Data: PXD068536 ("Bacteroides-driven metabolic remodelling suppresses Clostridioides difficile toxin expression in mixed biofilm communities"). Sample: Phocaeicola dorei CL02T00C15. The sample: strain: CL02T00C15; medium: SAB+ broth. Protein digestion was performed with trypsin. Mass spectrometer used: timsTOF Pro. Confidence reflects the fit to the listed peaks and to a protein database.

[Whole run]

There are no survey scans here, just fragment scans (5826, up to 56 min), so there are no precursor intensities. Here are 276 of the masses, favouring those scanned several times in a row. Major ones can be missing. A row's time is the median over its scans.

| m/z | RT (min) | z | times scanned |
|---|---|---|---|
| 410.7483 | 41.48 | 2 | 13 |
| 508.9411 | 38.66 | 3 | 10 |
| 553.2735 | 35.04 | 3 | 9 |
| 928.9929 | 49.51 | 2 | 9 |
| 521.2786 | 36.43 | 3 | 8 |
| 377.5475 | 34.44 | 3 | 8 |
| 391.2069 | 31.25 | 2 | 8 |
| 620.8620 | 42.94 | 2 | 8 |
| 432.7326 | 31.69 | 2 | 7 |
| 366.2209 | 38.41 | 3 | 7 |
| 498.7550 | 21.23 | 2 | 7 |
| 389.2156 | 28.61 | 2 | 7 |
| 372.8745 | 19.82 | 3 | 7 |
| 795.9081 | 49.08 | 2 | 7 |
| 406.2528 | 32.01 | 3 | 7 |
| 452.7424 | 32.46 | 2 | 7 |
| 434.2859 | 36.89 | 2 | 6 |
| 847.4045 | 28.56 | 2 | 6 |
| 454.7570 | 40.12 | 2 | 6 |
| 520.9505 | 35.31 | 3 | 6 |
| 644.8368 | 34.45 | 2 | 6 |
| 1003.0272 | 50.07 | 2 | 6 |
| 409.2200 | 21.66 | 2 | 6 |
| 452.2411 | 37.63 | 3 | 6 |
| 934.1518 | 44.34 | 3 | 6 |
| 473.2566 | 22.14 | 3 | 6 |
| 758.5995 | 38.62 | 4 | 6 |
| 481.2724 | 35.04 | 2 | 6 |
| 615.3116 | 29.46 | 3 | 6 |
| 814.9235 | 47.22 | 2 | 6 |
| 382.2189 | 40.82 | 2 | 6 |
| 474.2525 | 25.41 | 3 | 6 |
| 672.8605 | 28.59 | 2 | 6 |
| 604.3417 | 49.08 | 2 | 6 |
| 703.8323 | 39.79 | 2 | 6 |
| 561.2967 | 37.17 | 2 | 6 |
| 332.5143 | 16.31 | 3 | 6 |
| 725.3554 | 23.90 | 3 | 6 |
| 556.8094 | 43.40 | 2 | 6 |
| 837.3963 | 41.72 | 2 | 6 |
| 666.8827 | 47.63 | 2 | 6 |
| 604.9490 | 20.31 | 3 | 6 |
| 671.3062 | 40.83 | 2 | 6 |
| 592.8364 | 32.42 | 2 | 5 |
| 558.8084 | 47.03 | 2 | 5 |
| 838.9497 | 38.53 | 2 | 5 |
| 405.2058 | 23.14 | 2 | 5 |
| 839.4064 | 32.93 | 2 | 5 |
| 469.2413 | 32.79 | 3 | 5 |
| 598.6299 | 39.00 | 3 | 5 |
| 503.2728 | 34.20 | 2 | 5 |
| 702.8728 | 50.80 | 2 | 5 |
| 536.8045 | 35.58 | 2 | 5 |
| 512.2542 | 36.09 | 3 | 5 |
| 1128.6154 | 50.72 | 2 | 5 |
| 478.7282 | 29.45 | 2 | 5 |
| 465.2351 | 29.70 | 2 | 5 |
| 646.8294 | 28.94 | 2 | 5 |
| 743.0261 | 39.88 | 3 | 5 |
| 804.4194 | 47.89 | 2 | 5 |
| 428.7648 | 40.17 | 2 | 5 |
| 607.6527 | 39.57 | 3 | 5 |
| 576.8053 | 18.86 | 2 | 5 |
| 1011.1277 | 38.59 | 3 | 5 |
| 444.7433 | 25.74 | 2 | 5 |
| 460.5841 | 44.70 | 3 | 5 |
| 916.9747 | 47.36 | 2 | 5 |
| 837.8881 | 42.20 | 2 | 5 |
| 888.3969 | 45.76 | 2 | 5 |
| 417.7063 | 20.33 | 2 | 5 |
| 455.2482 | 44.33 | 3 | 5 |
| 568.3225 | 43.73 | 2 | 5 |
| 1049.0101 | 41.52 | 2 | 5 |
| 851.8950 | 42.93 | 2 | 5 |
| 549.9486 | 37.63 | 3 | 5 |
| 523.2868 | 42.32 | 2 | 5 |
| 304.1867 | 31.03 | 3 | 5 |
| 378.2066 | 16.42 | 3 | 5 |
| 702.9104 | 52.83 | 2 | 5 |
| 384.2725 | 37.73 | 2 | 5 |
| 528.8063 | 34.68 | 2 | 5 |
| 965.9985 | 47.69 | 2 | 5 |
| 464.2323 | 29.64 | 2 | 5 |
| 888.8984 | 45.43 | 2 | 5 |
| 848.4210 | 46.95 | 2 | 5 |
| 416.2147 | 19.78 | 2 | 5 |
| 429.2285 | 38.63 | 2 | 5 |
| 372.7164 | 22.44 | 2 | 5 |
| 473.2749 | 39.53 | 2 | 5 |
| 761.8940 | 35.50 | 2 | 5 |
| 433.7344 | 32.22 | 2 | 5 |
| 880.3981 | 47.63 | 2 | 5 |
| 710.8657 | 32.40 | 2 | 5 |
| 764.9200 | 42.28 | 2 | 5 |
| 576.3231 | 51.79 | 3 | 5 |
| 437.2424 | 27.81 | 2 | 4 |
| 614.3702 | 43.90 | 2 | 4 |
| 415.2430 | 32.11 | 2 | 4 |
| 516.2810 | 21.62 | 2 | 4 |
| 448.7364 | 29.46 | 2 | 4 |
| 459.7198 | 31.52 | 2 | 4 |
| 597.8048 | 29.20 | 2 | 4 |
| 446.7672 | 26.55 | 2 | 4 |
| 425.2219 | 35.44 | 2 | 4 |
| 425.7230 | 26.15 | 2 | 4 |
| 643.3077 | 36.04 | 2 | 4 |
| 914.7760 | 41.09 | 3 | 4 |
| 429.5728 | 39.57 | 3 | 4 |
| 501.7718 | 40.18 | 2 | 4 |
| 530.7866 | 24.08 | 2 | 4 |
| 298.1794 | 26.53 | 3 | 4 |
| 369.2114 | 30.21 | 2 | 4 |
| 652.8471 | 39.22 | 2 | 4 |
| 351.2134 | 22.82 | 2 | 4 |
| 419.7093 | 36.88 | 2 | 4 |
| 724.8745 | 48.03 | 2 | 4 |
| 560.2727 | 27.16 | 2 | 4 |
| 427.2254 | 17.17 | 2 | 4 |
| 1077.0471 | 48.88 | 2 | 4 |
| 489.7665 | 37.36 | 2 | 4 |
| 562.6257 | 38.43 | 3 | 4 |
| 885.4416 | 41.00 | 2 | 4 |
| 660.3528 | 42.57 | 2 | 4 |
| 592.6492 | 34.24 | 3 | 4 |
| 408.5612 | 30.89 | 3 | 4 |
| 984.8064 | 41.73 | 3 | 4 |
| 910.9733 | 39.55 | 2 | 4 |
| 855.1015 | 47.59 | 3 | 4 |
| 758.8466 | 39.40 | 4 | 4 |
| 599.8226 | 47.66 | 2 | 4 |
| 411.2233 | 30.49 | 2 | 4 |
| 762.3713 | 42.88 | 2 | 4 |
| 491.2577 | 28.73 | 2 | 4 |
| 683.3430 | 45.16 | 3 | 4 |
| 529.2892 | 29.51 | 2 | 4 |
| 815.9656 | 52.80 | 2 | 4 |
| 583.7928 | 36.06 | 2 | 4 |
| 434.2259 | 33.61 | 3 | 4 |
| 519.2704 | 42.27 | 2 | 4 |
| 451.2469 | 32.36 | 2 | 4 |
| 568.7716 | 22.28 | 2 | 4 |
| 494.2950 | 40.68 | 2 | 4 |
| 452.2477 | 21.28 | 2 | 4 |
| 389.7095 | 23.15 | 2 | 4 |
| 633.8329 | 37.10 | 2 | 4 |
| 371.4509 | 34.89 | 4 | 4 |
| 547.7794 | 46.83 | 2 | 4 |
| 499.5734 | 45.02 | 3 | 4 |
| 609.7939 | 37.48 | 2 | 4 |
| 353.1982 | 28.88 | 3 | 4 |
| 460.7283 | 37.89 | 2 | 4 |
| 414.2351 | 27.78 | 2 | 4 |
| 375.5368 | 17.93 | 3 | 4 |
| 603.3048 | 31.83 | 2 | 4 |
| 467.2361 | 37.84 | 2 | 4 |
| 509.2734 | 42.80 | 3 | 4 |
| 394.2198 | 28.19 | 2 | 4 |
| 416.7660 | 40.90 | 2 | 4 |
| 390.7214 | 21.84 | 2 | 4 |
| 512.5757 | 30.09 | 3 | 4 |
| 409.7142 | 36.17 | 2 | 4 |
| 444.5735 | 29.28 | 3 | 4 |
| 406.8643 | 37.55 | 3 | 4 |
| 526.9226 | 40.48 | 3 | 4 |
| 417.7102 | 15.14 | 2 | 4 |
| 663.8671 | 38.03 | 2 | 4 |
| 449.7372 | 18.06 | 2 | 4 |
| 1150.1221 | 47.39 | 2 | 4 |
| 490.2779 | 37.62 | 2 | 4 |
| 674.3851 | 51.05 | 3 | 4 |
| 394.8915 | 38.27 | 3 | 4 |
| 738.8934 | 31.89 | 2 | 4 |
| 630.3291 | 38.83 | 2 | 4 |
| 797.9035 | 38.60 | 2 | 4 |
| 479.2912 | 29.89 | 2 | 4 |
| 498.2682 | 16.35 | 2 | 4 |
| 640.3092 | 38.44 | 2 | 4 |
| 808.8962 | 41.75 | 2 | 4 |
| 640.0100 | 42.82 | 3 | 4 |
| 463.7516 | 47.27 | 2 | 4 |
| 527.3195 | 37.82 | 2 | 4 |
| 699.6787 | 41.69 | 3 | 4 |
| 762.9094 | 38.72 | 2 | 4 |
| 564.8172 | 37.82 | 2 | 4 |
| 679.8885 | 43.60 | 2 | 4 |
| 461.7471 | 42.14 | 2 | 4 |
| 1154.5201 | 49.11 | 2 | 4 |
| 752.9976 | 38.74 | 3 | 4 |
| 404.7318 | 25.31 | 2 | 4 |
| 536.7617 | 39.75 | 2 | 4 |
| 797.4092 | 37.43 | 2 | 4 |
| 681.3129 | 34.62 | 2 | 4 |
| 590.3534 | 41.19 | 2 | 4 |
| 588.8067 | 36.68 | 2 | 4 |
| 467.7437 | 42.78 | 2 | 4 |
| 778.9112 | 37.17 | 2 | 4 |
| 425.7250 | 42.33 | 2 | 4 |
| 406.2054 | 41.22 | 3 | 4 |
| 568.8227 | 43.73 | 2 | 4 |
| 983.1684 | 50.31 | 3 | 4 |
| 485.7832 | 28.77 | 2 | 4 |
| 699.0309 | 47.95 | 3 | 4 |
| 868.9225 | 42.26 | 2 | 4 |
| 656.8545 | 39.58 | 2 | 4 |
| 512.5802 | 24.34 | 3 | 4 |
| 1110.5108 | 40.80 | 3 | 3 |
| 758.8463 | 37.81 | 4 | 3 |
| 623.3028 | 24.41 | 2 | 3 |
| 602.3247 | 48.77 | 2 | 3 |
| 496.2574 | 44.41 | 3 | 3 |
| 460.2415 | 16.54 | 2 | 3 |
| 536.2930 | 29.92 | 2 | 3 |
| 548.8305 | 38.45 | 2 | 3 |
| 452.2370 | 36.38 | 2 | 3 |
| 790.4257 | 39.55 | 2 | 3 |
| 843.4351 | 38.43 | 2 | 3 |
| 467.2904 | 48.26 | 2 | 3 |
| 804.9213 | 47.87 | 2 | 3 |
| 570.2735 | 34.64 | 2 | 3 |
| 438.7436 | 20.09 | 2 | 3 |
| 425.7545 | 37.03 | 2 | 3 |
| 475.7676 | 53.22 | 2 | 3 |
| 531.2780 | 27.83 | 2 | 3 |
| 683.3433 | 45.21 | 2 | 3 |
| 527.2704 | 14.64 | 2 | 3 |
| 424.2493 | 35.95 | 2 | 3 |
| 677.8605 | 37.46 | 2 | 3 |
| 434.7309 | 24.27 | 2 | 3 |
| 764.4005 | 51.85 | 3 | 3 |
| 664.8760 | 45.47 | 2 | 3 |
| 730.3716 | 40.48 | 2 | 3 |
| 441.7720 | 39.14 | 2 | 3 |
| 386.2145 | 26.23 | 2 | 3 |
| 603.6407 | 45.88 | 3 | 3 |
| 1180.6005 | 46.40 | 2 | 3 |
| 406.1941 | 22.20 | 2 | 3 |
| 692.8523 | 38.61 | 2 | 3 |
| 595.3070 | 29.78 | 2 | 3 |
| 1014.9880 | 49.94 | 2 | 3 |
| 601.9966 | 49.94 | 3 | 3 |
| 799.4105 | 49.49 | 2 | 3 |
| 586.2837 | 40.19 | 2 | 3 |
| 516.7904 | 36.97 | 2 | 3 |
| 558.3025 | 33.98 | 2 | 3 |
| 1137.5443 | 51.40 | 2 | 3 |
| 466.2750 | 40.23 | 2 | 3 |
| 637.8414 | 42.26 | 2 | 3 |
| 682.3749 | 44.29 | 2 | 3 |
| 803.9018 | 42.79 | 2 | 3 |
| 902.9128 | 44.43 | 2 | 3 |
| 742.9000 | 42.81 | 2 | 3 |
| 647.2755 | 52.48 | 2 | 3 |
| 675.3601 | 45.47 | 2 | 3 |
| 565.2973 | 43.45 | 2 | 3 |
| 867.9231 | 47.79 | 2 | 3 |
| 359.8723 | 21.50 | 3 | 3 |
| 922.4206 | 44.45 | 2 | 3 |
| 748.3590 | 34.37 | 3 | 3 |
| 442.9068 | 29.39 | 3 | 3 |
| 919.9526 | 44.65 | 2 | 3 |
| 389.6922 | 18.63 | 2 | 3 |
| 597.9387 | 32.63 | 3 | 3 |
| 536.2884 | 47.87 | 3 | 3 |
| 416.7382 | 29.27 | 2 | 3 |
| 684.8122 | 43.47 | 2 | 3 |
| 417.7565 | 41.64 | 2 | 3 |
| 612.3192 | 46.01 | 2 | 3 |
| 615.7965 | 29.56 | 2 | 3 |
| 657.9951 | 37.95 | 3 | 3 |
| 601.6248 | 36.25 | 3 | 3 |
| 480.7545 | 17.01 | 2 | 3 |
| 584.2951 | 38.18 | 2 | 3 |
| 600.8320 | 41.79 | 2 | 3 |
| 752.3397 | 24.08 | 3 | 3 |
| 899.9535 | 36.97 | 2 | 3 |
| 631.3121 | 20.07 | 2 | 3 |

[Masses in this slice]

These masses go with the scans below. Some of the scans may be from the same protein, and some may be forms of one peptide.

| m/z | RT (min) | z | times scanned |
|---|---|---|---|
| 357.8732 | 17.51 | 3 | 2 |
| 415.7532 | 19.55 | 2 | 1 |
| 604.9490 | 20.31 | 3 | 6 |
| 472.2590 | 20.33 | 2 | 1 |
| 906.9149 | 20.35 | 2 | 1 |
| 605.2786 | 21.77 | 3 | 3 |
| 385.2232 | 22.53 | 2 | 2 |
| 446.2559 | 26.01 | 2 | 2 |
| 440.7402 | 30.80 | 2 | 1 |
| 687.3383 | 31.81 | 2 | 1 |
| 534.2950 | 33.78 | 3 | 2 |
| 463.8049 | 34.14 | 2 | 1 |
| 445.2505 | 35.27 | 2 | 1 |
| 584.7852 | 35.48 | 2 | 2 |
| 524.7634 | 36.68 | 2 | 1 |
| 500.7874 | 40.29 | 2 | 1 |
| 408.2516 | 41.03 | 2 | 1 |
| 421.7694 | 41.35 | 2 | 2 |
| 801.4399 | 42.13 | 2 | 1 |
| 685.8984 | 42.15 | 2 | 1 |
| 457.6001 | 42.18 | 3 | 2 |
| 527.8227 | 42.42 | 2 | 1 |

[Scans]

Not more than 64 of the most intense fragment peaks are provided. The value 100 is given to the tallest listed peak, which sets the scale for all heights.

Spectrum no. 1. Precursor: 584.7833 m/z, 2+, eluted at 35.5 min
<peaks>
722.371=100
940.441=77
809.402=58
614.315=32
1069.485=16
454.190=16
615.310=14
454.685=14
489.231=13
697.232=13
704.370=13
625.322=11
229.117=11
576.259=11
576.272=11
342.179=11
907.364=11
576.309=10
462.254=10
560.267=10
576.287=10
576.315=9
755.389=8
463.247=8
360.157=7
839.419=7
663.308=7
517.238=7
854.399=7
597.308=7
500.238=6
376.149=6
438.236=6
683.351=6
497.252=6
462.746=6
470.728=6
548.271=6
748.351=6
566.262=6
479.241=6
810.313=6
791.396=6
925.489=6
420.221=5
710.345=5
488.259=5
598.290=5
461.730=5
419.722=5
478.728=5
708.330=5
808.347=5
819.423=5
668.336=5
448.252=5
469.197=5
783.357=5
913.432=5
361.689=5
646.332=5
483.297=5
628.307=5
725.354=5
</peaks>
Interpreted peaks:
y4 462.254
y5 625.322
y6 722.371
y6^2 361.689
y7 809.402
y8 940.441
y8^2 470.728
y9 1069.485
b2 229.117
b3 360.157
y7-H2O 791.396
p-NH3^2 576.272
internal-PYD 376.149
internal-PYDL 489.231
Likeliest peptide: VEMSPYDLSK (confidence 99%)
Protein: Translation initiation factor IF-1 (infA, A0A076IUG0)

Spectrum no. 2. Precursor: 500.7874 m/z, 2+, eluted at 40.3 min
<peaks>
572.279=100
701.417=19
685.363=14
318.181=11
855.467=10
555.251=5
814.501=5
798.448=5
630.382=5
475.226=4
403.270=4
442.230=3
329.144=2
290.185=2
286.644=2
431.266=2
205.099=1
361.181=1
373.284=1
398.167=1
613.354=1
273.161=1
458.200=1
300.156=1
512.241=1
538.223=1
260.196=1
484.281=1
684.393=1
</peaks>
Interpreted peaks:
y2 260.196
y3 373.284
y5 630.382
y6 701.417
y7 814.501
b3 300.156
y5-NH3 613.354
y6-NH3 684.393
Likeliest peptide: DAIAQEILK (confidence 99%)
Protein: PDZ domain-containing protein (KSU80_03210, A0AB35C295)
Probably mixed in: FGLIPNADR (2+, m/z 501.77): b2 205.099, b3 318.181, y3 361.181, b4 431.266, y4 475.226, y5 572.279, y6 685.363, y7 798.448, y8 855.467

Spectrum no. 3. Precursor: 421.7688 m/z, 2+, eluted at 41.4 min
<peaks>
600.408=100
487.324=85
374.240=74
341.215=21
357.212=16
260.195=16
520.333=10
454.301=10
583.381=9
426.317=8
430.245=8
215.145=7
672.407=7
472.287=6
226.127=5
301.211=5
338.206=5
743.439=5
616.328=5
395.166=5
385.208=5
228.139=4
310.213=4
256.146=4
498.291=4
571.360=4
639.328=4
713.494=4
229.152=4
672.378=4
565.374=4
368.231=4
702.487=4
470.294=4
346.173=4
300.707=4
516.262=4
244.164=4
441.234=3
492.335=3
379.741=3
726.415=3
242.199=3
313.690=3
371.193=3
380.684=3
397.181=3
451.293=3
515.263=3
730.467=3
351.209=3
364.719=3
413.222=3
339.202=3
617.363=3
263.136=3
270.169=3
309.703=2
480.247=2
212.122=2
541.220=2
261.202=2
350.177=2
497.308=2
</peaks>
Interpreted peaks:
y2 260.195
y3 374.240
y4 487.324
y4^2 244.164
y5 600.408
y5^2 300.707
y6 713.494
y3-NH3 357.212
y4-NH3 470.294
y5-NH3 583.381
b3-H2O 338.206
b4-H2O 451.293
internal-LIN 341.215
internal-ILIN 454.301
Likeliest peptide: EILINLK (confidence 98%)
Protein: Peptidyl-prolyl cis-trans isomerase (E1J06_18245, A0AAX2R8H4)

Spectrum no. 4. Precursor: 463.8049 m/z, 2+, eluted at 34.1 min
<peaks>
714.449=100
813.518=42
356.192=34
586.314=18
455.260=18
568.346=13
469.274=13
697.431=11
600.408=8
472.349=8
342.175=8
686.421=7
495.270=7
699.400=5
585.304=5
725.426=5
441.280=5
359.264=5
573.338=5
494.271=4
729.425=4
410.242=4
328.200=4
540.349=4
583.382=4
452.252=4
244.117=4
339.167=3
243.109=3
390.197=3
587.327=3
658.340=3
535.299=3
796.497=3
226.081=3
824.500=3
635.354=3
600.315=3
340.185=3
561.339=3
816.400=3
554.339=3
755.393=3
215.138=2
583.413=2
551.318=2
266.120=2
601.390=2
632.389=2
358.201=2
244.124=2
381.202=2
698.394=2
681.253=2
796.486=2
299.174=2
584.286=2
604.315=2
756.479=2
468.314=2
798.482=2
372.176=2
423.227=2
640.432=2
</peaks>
Interpreted peaks:
y3 359.264
y4 472.349
y5 600.408
y6 714.449
y7 813.518
b4 455.260
b5 568.346
y5-NH3 583.382
y6-NH3 697.431
y7-NH3 796.497
b5-NH3 551.318
a5 540.349
internal-NQ 243.109
internal-VNQ 342.175
internal-NQL 356.192
internal-NQLI 469.274
Likeliest peptide: IVNQLIVK (confidence 99%)
Protein: 4-deoxy-L-threo-5-hexosulose-uronate ketol-isomerase (kduI, A0A5C6L5Q6)

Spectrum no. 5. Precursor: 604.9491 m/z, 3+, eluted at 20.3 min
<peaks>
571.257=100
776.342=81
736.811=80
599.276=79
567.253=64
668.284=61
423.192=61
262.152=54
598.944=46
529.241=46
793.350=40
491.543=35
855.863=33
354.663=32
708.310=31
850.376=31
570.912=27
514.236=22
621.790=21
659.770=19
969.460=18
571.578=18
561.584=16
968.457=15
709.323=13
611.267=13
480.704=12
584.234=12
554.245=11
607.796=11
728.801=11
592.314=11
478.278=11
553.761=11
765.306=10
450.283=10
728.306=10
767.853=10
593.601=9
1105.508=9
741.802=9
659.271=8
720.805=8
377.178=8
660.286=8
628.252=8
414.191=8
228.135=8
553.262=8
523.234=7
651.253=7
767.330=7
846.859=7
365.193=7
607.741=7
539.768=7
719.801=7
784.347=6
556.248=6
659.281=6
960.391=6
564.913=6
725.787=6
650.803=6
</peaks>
Interpreted peaks:
y2 262.152
y3 377.178
y4 514.236
y5 571.257
y6 708.310
y6^2 354.663
y7^2 423.192
y8 960.391
y8^2 480.704
y9^2 554.245
y10^2 611.267
y11^2 668.284
y12^2 736.811
y12^3 491.543
y13^2 793.350
y13^3 529.241
y14^2 850.376
y14^3 567.253
b2 228.135
b4 478.278
b5 592.314
b8 968.457
b9 1105.508
b9^2 553.262
b10^2 621.790
b13^2 776.342
y7-H2O^2 414.191
y11-H2O^2 659.281
y11-NH3^2 659.770
y12-NH3^2 728.306
y13-H2O^2 784.347
b13-H2O^2 767.330
a4 450.283
p-H2O^3 598.944
p-NH3^3 599.276
internal-NIH 365.193
b8 M+1 969.460
Likeliest peptide: INIHNNFDHHGHDSR (confidence 99%)
Protein: DUF4625 domain-containing protein (KSU80_09380, A0AB35C652)

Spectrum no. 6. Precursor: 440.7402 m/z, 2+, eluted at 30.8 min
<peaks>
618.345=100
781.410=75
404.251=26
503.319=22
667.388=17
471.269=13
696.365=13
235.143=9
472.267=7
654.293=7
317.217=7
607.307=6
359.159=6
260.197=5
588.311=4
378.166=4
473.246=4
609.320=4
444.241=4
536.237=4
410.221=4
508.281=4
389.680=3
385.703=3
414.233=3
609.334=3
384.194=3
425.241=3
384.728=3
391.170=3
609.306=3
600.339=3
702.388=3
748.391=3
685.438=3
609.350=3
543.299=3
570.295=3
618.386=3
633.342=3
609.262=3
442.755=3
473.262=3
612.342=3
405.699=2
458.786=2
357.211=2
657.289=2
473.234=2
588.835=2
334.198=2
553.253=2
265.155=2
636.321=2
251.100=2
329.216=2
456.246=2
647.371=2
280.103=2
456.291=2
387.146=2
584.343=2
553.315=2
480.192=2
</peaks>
Interpreted peaks:
y2 260.197
y3 317.217
y4 404.251
y5 503.319
y6 618.345
y7 781.410
b3 378.166
y6-H2O 600.339
a2 235.143
internal-VSGL 357.211
internal-DVSG 359.159
Likeliest peptide: VYDVSGLK (confidence 99%)
Protein: DUF4625 domain-containing protein (KSU80_09380, A0AB35C652)

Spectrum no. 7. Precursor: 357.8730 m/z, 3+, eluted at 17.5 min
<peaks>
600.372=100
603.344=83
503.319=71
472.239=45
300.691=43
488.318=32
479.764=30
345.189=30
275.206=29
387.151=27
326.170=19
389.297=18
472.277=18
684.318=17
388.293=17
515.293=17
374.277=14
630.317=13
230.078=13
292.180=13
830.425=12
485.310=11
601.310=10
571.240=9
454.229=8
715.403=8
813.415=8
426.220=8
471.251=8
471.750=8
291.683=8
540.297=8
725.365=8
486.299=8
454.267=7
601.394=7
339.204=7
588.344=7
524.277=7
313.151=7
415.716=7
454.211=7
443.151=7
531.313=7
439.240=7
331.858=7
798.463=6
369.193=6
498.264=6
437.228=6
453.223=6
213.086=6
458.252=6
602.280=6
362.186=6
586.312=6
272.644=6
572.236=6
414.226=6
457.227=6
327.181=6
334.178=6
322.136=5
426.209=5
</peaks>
Interpreted peaks:
y2 275.206
y3 388.293
y4 503.319
y5 600.372
y5^2 300.691
y6 715.403
y7 830.425
y7^2 415.716
y8^2 479.764
b4 472.239
b6 684.318
y4-H2O 485.310
y4-NH3 486.299
y5-H2O^2 291.683
y5-NH3^2 292.180
y8-NH3^2 471.251
b3-H2O 339.204
b4-H2O 454.229
internal-DP 213.086
internal-PDL 326.170
internal-PDLK 454.267
y8-NH3^2 M+1 471.750
Likeliest peptide: LKDDPDLKK (confidence 99%)
Protein: PDZ domain-containing protein (KSU80_03210, A0AB35C295)

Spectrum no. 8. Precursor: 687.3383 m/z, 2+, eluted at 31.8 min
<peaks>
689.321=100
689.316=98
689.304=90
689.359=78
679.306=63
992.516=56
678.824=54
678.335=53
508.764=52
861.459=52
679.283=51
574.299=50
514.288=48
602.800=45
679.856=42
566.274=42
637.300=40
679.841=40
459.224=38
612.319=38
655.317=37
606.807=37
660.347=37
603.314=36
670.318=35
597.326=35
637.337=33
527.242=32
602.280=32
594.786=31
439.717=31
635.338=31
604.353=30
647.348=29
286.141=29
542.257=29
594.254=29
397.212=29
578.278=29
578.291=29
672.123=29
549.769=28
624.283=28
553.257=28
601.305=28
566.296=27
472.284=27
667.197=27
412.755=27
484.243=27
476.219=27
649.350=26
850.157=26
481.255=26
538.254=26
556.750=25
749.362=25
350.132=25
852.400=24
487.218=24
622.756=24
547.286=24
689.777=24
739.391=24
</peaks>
Interpreted peaks:
y3 397.212
y4 484.243
y5 597.326
p-H2O^2 678.335
p-NH3^2 678.824
Likeliest peptide: SREQFELSSYK (confidence 45%)
Protein: Small ribosomal subunit protein uS10 (rpsJ, A0A076J376), if the peptide is right

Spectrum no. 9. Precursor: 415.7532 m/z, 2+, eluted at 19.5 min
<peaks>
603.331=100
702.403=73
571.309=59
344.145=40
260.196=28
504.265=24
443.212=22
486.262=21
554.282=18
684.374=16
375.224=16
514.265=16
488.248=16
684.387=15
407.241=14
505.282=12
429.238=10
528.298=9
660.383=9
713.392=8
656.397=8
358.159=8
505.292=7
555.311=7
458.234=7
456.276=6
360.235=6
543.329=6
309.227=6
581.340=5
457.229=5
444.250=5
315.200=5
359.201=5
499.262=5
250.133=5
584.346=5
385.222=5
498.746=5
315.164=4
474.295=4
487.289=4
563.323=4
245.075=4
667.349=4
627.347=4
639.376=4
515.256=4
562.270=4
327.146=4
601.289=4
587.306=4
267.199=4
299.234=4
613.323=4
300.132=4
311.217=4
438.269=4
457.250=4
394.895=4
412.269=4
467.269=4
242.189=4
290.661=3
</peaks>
Interpreted peaks:
y2 260.196
y3 375.224
y5 603.331
y6 702.403
b4 456.276
b5 571.309
b6 684.387
b4-H2O 438.269
b5-NH3 554.282
a3 315.200
a6 656.397
p-NH3^2 407.241
internal-DLD 344.145
internal-VDLD 443.212
internal-DLDI 457.229
Likeliest peptide: KVDLDIK (confidence 50%)
Protein: Uncharacterized protein (CE91St7_21630, A0AA37KEY7), if the peptide is right

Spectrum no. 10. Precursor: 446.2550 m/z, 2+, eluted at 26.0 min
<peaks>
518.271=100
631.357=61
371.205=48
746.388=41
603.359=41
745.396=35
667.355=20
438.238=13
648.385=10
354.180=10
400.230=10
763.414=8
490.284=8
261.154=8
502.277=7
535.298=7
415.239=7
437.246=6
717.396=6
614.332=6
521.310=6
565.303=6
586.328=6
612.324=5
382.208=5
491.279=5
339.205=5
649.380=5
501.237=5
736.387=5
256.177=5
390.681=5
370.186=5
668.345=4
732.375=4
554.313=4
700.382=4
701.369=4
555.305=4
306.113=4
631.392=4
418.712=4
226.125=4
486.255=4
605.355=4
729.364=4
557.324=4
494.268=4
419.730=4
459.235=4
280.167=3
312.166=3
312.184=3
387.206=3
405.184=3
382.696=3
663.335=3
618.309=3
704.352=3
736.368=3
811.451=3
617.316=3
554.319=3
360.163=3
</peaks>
Interpreted peaks:
y2 261.154
y4 521.310
b2 256.177
b3 371.205
b4 518.271
b5 631.357
b6 745.396
y6-H2O 717.396
b3-NH3 354.180
b4-NH3 501.237
b5-NH3 614.332
a5 603.359
p-H2O^2 437.246
Likeliest peptide: RVDFINK (confidence 95%)
Protein: Peptidyl-prolyl cis-trans isomerase (E1J06_18245, A0AAX2R8H4)

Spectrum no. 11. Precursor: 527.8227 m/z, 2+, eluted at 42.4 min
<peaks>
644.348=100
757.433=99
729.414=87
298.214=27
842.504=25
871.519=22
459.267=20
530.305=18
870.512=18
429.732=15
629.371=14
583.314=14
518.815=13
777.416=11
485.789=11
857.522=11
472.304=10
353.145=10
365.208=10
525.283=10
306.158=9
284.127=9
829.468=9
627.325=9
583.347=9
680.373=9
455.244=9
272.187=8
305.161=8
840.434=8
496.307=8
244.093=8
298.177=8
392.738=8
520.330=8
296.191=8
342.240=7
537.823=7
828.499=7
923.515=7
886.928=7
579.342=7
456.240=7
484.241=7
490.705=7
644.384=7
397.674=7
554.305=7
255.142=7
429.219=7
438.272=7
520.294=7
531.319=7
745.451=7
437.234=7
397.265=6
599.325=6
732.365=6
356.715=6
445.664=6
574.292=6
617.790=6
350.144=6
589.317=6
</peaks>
Interpreted peaks:
y4 459.267
y5 530.305
y6 644.348
y7 757.433
y8 870.512
b3 298.214
y6-NH3 627.325
p-H2O^2 518.815
Likeliest peptide: ALIINALGNR (confidence 99%)
Protein: 3-phosphoshikimate 1-carboxyvinyltransferase (aroA, A0AA37NJ96)

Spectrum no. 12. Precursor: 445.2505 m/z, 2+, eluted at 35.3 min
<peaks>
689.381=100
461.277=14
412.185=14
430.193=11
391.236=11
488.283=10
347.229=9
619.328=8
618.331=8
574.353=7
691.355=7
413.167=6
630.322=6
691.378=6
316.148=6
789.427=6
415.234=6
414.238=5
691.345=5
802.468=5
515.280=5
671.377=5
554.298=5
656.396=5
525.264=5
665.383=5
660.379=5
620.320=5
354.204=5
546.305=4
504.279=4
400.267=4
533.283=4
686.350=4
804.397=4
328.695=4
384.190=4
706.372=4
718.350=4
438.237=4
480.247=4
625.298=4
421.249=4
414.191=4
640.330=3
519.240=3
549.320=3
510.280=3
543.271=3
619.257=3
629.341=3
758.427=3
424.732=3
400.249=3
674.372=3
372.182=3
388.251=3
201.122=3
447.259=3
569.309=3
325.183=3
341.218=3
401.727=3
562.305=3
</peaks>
Interpreted peaks:
y3 347.229
y4 461.277
y5 574.353
y6 689.381
y7 802.468
b2 201.122
b3 316.148
b5 543.271
y6-H2O 671.377
b5-H2O 525.264
a5 515.280
internal-DINS 430.193
Likeliest peptide: SIDINSLK (confidence 95%)
Protein: Large ribosomal subunit protein uL13 (rplM, A0A076IWD9)

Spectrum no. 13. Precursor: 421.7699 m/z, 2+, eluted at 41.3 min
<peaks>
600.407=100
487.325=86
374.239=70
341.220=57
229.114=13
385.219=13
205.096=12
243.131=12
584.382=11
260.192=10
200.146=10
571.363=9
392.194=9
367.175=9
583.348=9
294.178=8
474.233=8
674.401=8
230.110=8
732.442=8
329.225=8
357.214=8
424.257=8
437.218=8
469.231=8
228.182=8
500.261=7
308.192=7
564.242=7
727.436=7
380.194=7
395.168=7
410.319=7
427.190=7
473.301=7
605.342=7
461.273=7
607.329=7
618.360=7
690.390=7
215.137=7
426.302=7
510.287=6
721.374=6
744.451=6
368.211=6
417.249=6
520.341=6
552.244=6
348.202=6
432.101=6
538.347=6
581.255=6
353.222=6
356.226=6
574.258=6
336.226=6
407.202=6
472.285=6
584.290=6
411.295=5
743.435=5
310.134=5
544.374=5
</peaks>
Same precursor as scan 3 and at about the same time. Recurring here: scan 3's y2, y3, y4 and y5.
Interpreted peaks:
y2 260.192
y3 374.239
y4 487.325
y5 600.407
b2 243.131
b5 583.348
y3-H2O 356.226
y3-NH3 357.214
a2 215.137
internal-LIN 341.220
Likeliest peptide: EILINLK (confidence 90%)
Protein: Peptidyl-prolyl cis-trans isomerase (E1J06_18245, A0AAX2R8H4)

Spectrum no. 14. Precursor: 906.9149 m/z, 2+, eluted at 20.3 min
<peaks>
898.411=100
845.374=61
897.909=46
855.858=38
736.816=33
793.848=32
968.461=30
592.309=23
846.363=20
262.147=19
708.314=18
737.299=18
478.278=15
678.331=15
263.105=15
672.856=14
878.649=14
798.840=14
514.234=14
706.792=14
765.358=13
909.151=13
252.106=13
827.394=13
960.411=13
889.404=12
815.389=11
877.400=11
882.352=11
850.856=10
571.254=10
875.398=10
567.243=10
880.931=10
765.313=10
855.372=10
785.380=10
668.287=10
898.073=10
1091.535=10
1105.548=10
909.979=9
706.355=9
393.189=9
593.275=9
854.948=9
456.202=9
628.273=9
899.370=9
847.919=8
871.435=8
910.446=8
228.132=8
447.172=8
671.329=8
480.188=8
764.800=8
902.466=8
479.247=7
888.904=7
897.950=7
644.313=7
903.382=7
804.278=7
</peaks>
Same neutral mass as scan 5, at another charge and at about the same time. Recurring here: that scan's b8, y2, y4, y5, y6, y8, y11^2 and y12^2.
Interpreted peaks:
y2 262.147
y4 514.234
y5 571.254
y6 708.314
y7 845.374
y8 960.411
y11^2 668.287
y12^2 736.816
b2 228.132
b4 478.278
b5 592.309
b6 706.355
b8 968.461
p-H2O^2 897.909
p-NH3^2 898.411
internal-HN 252.106
internal-DHHG 447.172
Likeliest peptide: INIHNNFDHHGHDSR (confidence 99%)
Protein: DUF4625 domain-containing protein (KSU80_09380, A0AB35C652)

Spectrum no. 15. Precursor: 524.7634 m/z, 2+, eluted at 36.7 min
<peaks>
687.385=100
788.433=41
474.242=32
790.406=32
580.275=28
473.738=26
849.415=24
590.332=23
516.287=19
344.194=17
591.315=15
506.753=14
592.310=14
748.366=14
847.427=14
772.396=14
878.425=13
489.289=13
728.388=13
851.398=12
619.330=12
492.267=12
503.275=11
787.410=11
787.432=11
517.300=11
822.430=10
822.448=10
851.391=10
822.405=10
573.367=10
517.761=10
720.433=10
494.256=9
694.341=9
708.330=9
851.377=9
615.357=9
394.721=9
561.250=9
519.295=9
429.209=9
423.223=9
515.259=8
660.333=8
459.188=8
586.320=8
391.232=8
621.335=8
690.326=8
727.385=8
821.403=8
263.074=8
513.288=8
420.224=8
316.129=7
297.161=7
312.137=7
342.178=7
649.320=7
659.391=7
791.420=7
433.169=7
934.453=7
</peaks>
Interpreted peaks:
y3 391.232
y4 519.295
y5 590.332
y6 687.385
y6^2 344.194
y7 788.433
y7^2 394.721
b4 459.188
Likeliest peptide: EMTPAQLMK (confidence 99%)
Protein: Large ribosomal subunit protein uL13 (rplM, A0A076IWD9)

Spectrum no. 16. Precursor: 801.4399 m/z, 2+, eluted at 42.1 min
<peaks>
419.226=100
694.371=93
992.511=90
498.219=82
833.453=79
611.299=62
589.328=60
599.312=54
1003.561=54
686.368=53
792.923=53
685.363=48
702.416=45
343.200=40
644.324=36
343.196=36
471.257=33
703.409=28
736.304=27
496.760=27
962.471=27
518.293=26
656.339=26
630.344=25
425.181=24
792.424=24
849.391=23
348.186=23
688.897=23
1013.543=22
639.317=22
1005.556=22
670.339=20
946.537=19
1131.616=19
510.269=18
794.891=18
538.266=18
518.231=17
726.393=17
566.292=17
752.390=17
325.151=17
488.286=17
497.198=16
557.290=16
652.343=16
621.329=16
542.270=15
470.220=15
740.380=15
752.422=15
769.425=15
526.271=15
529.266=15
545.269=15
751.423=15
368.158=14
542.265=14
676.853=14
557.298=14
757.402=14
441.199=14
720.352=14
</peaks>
Interpreted peaks:
y3 348.186
y4 419.226
y5 518.293
y6 589.328
y7 702.416
y8 833.453
y9 946.537
y10 1003.561
y11 1131.616
y12^2 630.344
y13^2 694.371
b3 343.196
b4 471.257
b5 599.312
b6 656.339
b7 769.425
b9 1013.543
y11-H2O^2 557.298
y12-H2O^2 621.329
y13-H2O^2 685.363
b6-NH3 639.317
b7-H2O 751.423
b7-NH3 752.390
p-H2O^2 792.424
p-NH3^2 792.923
Likeliest peptide: TLQQQGIMIAVASNK (confidence 99%)
Protein: phosphoglycolate phosphatase (FSA04_07975, A0A5C6L8I3)

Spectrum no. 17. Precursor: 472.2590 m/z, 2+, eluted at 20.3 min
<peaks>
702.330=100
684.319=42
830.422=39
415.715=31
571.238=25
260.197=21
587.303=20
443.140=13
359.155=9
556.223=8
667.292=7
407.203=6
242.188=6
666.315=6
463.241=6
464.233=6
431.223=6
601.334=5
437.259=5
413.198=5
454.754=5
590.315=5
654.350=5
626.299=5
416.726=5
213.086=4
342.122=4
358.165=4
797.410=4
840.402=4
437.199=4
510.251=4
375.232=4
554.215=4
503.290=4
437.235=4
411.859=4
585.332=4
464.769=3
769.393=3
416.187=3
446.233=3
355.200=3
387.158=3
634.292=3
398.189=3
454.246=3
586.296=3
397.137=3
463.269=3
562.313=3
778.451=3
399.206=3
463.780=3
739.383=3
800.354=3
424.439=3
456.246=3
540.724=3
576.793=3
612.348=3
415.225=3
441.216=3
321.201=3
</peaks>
Compared with scan 7, the neutral mass is about 128.09 Da lighter. Recurring here: that scan's b6. Shifted by that mass, divided by the ion's charge: scan 7's y3 to 260.197 (y2 here), y6 to 587.303 (y5 here), y7 to 702.330 (y6 here), y8^2 to 415.715 (y7^2 here).
Interpreted peaks:
y2 260.197
y5 587.303
y6 702.330
y7 830.422
y7^2 415.715
b2 242.188
b6 684.319
b7 797.410
b7^2 399.206
y7-NH3^2 407.203
b6-H2O 666.315
b6-NH3 667.292
internal-DP 213.086
internal-KDD 359.155
internal-DDPD 443.140
Likeliest peptide: LKDDPDLK (confidence 95%)
Protein: PDZ domain-containing protein (KSU80_03210, A0AB35C295)

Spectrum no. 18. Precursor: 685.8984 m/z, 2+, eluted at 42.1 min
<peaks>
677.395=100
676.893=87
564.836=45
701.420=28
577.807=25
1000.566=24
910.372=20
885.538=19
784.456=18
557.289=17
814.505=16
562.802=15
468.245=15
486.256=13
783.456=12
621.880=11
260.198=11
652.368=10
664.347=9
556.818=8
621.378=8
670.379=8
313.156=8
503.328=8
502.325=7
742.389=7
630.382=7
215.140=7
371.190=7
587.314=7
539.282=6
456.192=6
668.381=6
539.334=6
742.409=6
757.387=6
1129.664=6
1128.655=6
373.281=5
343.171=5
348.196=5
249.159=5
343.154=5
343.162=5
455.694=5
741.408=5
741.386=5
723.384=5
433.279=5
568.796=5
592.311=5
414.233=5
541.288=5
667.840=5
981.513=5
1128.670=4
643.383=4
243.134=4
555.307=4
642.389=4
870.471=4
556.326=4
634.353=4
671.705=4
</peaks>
Relative to scan 2, the neutral mass is about 370.22 Da heavier. Recurring here: scan 2's y2, y3, y5, y6 and y7. Shifted by that mass: scan 2's b3 to 670.379 (b6 here).
Interpreted peaks:
y2 260.198
y3 373.281
y4 502.325
y5 630.382
y6 701.420
y7 814.505
y8 885.538
y9 1000.566
y10 1128.670
y10^2 564.836
y11^2 621.378
b2 243.134
b4 486.256
b5 557.289
b6 670.379
b7 741.408
y10-NH3^2 556.326
b4-H2O 468.245
b5-H2O 539.282
b6-H2O 652.368
a2 215.140
p-H2O^2 676.893
p-NH3^2 677.395
internal-QEI 371.190
y11^2 M+1 621.880
y10 M+1 1129.664
Likeliest peptide: EIKDAIAQEILK (confidence 99%)
Protein: PDZ domain-containing protein (KSU80_03210, A0AB35C295)

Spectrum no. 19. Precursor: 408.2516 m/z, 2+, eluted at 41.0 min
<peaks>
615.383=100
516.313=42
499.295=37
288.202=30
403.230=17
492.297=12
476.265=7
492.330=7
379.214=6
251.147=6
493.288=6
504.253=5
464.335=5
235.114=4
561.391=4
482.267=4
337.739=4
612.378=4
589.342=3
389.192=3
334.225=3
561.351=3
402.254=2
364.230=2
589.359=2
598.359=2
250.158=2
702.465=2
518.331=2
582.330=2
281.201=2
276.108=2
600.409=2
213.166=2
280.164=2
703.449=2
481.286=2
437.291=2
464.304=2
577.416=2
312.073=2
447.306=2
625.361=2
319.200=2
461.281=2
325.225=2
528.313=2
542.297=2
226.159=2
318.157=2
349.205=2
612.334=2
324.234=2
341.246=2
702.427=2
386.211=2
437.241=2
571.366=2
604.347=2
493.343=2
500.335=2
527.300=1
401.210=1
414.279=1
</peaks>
Interpreted peaks:
y2 288.202
y3 403.230
y4 516.313
y5 615.383
y5-NH3 598.359
Likeliest peptide: SIVLDLR (confidence 95%)
Protein: PDZ domain-containing protein (KSU80_03210, A0AB35C295)

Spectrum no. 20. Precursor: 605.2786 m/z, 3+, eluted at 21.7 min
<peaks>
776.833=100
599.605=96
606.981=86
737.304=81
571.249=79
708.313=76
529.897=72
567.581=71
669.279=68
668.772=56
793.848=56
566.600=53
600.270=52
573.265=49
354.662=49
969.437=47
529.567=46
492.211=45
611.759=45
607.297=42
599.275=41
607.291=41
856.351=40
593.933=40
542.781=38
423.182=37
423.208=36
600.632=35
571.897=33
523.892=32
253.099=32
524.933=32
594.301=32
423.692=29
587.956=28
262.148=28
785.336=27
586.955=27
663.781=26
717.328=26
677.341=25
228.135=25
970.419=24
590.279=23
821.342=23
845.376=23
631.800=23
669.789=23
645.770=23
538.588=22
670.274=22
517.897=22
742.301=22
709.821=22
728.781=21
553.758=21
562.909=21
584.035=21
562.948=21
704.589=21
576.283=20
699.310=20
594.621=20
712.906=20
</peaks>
Interpreted peaks:
y2 262.148
y5 571.249
y6 708.313
y6^2 354.662
y7 845.376
y11^2 668.772
y12^2 737.304
y13^2 793.848
y13^3 529.567
y14^3 567.581
b2 228.135
b8 969.437
b9^2 553.758
b13^2 776.833
y12-NH3^2 728.781
y13-NH3^2 785.336
b5-NH3 576.283
p-H2O^3 599.275
p-NH3^3 599.605
y13^3 M+1 529.897
y11^2 M+1 669.279
Likeliest peptide: INIHN(+0.98)NFDHHGHDSR (confidence 45%); else INIHNN(+0.98)FDHHGHDSR (confidence 45%)
The doubt is over which residue is modified.
Protein: DUF4625 domain-containing protein (KSU80_09380, A0AB35C652)

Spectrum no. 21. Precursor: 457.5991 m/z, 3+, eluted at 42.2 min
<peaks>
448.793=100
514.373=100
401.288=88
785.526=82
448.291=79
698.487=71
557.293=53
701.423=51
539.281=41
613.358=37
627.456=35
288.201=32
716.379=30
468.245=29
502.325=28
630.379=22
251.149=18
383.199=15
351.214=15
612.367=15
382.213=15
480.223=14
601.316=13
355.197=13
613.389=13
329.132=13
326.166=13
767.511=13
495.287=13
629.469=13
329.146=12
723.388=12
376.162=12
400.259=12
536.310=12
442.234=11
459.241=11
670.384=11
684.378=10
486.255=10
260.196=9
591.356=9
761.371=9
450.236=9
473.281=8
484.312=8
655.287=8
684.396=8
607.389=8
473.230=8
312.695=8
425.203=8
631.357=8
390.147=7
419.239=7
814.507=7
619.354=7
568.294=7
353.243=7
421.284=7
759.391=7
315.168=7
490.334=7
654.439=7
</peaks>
The same neutral mass as scan 18, in a different charge state and at about the same time. Shared peaks include that scan's b4, b5, b6, y2, y4, y5, y6 and y7.
Interpreted peaks:
y2 260.196
y4 502.325
y5 630.379
y6 701.423
y6^2 351.214
y7 814.507
b4 486.255
b5 557.293
b6 670.384
y4-H2O 484.312
y5-H2O 612.367
y5-NH3 613.358
y6-NH3 684.396
b4-H2O 468.245
b5-H2O 539.281
internal-KDA 315.168
internal-AQE 329.146
Likeliest peptide: EIKDAIAQEILK (confidence 99%)
Protein: PDZ domain-containing protein (KSU80_03210, A0AB35C295)
Probably mixed in: QSALLIIR (2+, m/z 457.29): y2 288.201, y3 401.288, y4 514.373, y5 627.456, y7 785.526

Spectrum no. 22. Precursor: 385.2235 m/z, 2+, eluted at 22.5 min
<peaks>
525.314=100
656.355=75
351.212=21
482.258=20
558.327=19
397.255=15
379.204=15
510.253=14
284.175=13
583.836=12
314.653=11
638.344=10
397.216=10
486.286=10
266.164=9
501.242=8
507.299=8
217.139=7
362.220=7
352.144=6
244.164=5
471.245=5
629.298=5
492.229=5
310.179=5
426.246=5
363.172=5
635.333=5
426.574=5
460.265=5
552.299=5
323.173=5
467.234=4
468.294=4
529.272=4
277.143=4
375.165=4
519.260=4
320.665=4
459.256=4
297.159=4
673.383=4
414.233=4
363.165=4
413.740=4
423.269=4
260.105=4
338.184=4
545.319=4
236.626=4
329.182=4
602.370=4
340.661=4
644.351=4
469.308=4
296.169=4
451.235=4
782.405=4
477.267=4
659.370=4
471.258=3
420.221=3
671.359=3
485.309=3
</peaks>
Interpreted peaks:
y2 284.175
y3 397.255
y4 468.294
y5 525.314
y6 656.355
a2 217.139
internal-MGA 260.105
Likeliest peptide: LMGALHK (confidence 99%)
Protein: Large ribosomal subunit protein bL20 (rplT, A0A5C6KU73)

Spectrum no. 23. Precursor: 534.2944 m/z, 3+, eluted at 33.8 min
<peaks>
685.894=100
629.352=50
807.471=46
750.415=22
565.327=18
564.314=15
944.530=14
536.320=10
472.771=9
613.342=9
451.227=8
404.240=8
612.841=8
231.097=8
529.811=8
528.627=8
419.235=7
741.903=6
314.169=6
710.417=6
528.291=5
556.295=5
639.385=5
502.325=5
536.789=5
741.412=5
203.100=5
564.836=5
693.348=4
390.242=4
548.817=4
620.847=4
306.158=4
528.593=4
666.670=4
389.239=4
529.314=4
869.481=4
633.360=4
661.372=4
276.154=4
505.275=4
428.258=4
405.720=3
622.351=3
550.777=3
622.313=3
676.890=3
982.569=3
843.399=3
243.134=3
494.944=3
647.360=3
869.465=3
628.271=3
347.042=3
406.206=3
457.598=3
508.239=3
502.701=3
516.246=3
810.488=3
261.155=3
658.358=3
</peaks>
Interpreted peaks:
y2 276.154
y3 389.239
y4 502.325
y5 639.385
y6 710.417
y7 807.471
y7^2 404.240
y8 944.530
y8^2 472.771
y9^2 529.314
y10^2 564.836
y11^2 629.352
y12^2 685.894
y12^3 457.598
y13^2 750.415
b2 231.097
y5-NH3 622.351
y11-NH3^2 620.847
y12-H2O^2 676.890
y13-H2O^2 741.412
y13-NH3^2 741.903
a2 203.100
p-H2O^3 528.291
p-NH3^3 528.627
internal-EL 243.134
internal-HPA 306.158
internal-LEA 314.169
internal-EALH 451.227
Likeliest peptide: TELEALHPAHIIEK (confidence 99%)
Protein: phosphoglycolate phosphatase (FSA04_07975, A0A5C6L8I3)

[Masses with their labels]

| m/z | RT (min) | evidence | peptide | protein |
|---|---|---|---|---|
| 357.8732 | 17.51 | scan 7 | LKDDPDLKK | PDZ domain-containing protein (A0AB35C295) |
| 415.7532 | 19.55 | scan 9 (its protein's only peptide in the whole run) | KVDLDIK (only a guess) | Uncharacterized protein (A0AA37KEY7), if the peptide is right (rests on one peptide) |
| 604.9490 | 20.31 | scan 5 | INIHNNFDHHGHDSR | DUF4625 domain-containing protein (A0AB35C652) |
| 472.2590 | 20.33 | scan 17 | LKDDPDLK | PDZ domain-containing protein (A0AB35C295) |
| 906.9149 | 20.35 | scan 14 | INIHNNFDHHGHDSR | DUF4625 domain-containing protein (A0AB35C652) |
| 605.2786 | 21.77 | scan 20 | INIHN(+0.98)NFDHHGHDSR (site uncertain) | DUF4625 domain-containing protein (A0AB35C652) |
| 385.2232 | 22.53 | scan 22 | LMGALHK | rplT |
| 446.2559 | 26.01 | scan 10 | RVDFINK | Peptidyl-prolyl cis-trans isomerase (A0AAX2R8H4) |
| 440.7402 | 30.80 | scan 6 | VYDVSGLK | DUF4625 domain-containing protein (A0AB35C652) |
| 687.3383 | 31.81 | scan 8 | SREQFELSSYK (only a guess) | rpsJ, if the peptide is right |
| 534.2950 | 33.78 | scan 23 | TELEALHPAHIIEK | phosphoglycolate phosphatase (A0A5C6L8I3) |
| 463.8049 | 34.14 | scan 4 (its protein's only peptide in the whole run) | IVNQLIVK | kduI (rests on one peptide) |
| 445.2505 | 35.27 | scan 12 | SIDINSLK | rplM |
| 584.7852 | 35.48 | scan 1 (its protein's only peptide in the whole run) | VEMSPYDLSK | infA (rests on one peptide) |
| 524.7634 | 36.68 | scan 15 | EMTPAQLMK | rplM |
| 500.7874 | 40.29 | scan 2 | DAIAQEILK | PDZ domain-containing protein (A0AB35C295) |
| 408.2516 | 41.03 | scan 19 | SIVLDLR | PDZ domain-containing protein (A0AB35C295) |
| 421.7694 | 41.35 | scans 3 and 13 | EILINLK | Peptidyl-prolyl cis-trans isomerase (A0AAX2R8H4) |
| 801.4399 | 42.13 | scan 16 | TLQQQGIMIAVASNK | phosphoglycolate phosphatase (A0A5C6L8I3) |
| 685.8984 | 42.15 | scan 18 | EIKDAIAQEILK | PDZ domain-containing protein (A0AB35C295) |
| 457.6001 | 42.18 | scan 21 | EIKDAIAQEILK | PDZ domain-containing protein (A0AB35C295) |
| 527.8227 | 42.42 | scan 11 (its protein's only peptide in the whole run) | ALIINALGNR | aroA (rests on one peptide) |

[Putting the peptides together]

- Scans 2, 7, 17, 18, 19 and 21: 5 peptides of PDZ domain-containing protein (KSU80_03210, A0AB35C295). These scans cover residues 238-244, 513-524 and 537-545 of its 564 residues.
- Scans 3, 10 and 13: 2 peptides of Peptidyl-prolyl cis-trans isomerase (E1J06_18245, A0AAX2R8H4). These scans cover residues 253-266 of its 290 residues.
- Scans 5, 6, 14 and 20: 2 peptides of DUF4625 domain-containing protein (KSU80_09380, A0AB35C652). These scans cover residues 72-86 and 100-107 of its 164 residues.
- Scans 12 and 15: 2 peptides of Large ribosomal subunit protein uL13 (rplM, A0A076IWD9). These scans cover residues 91-99 and 146-153 of its 153 residues.
- Scans 16 and 23: 2 peptides of phosphoglycolate phosphatase (FSA04_07975, A0A5C6L8I3). These scans cover residues 98-112 and 194-207 of its 217 residues.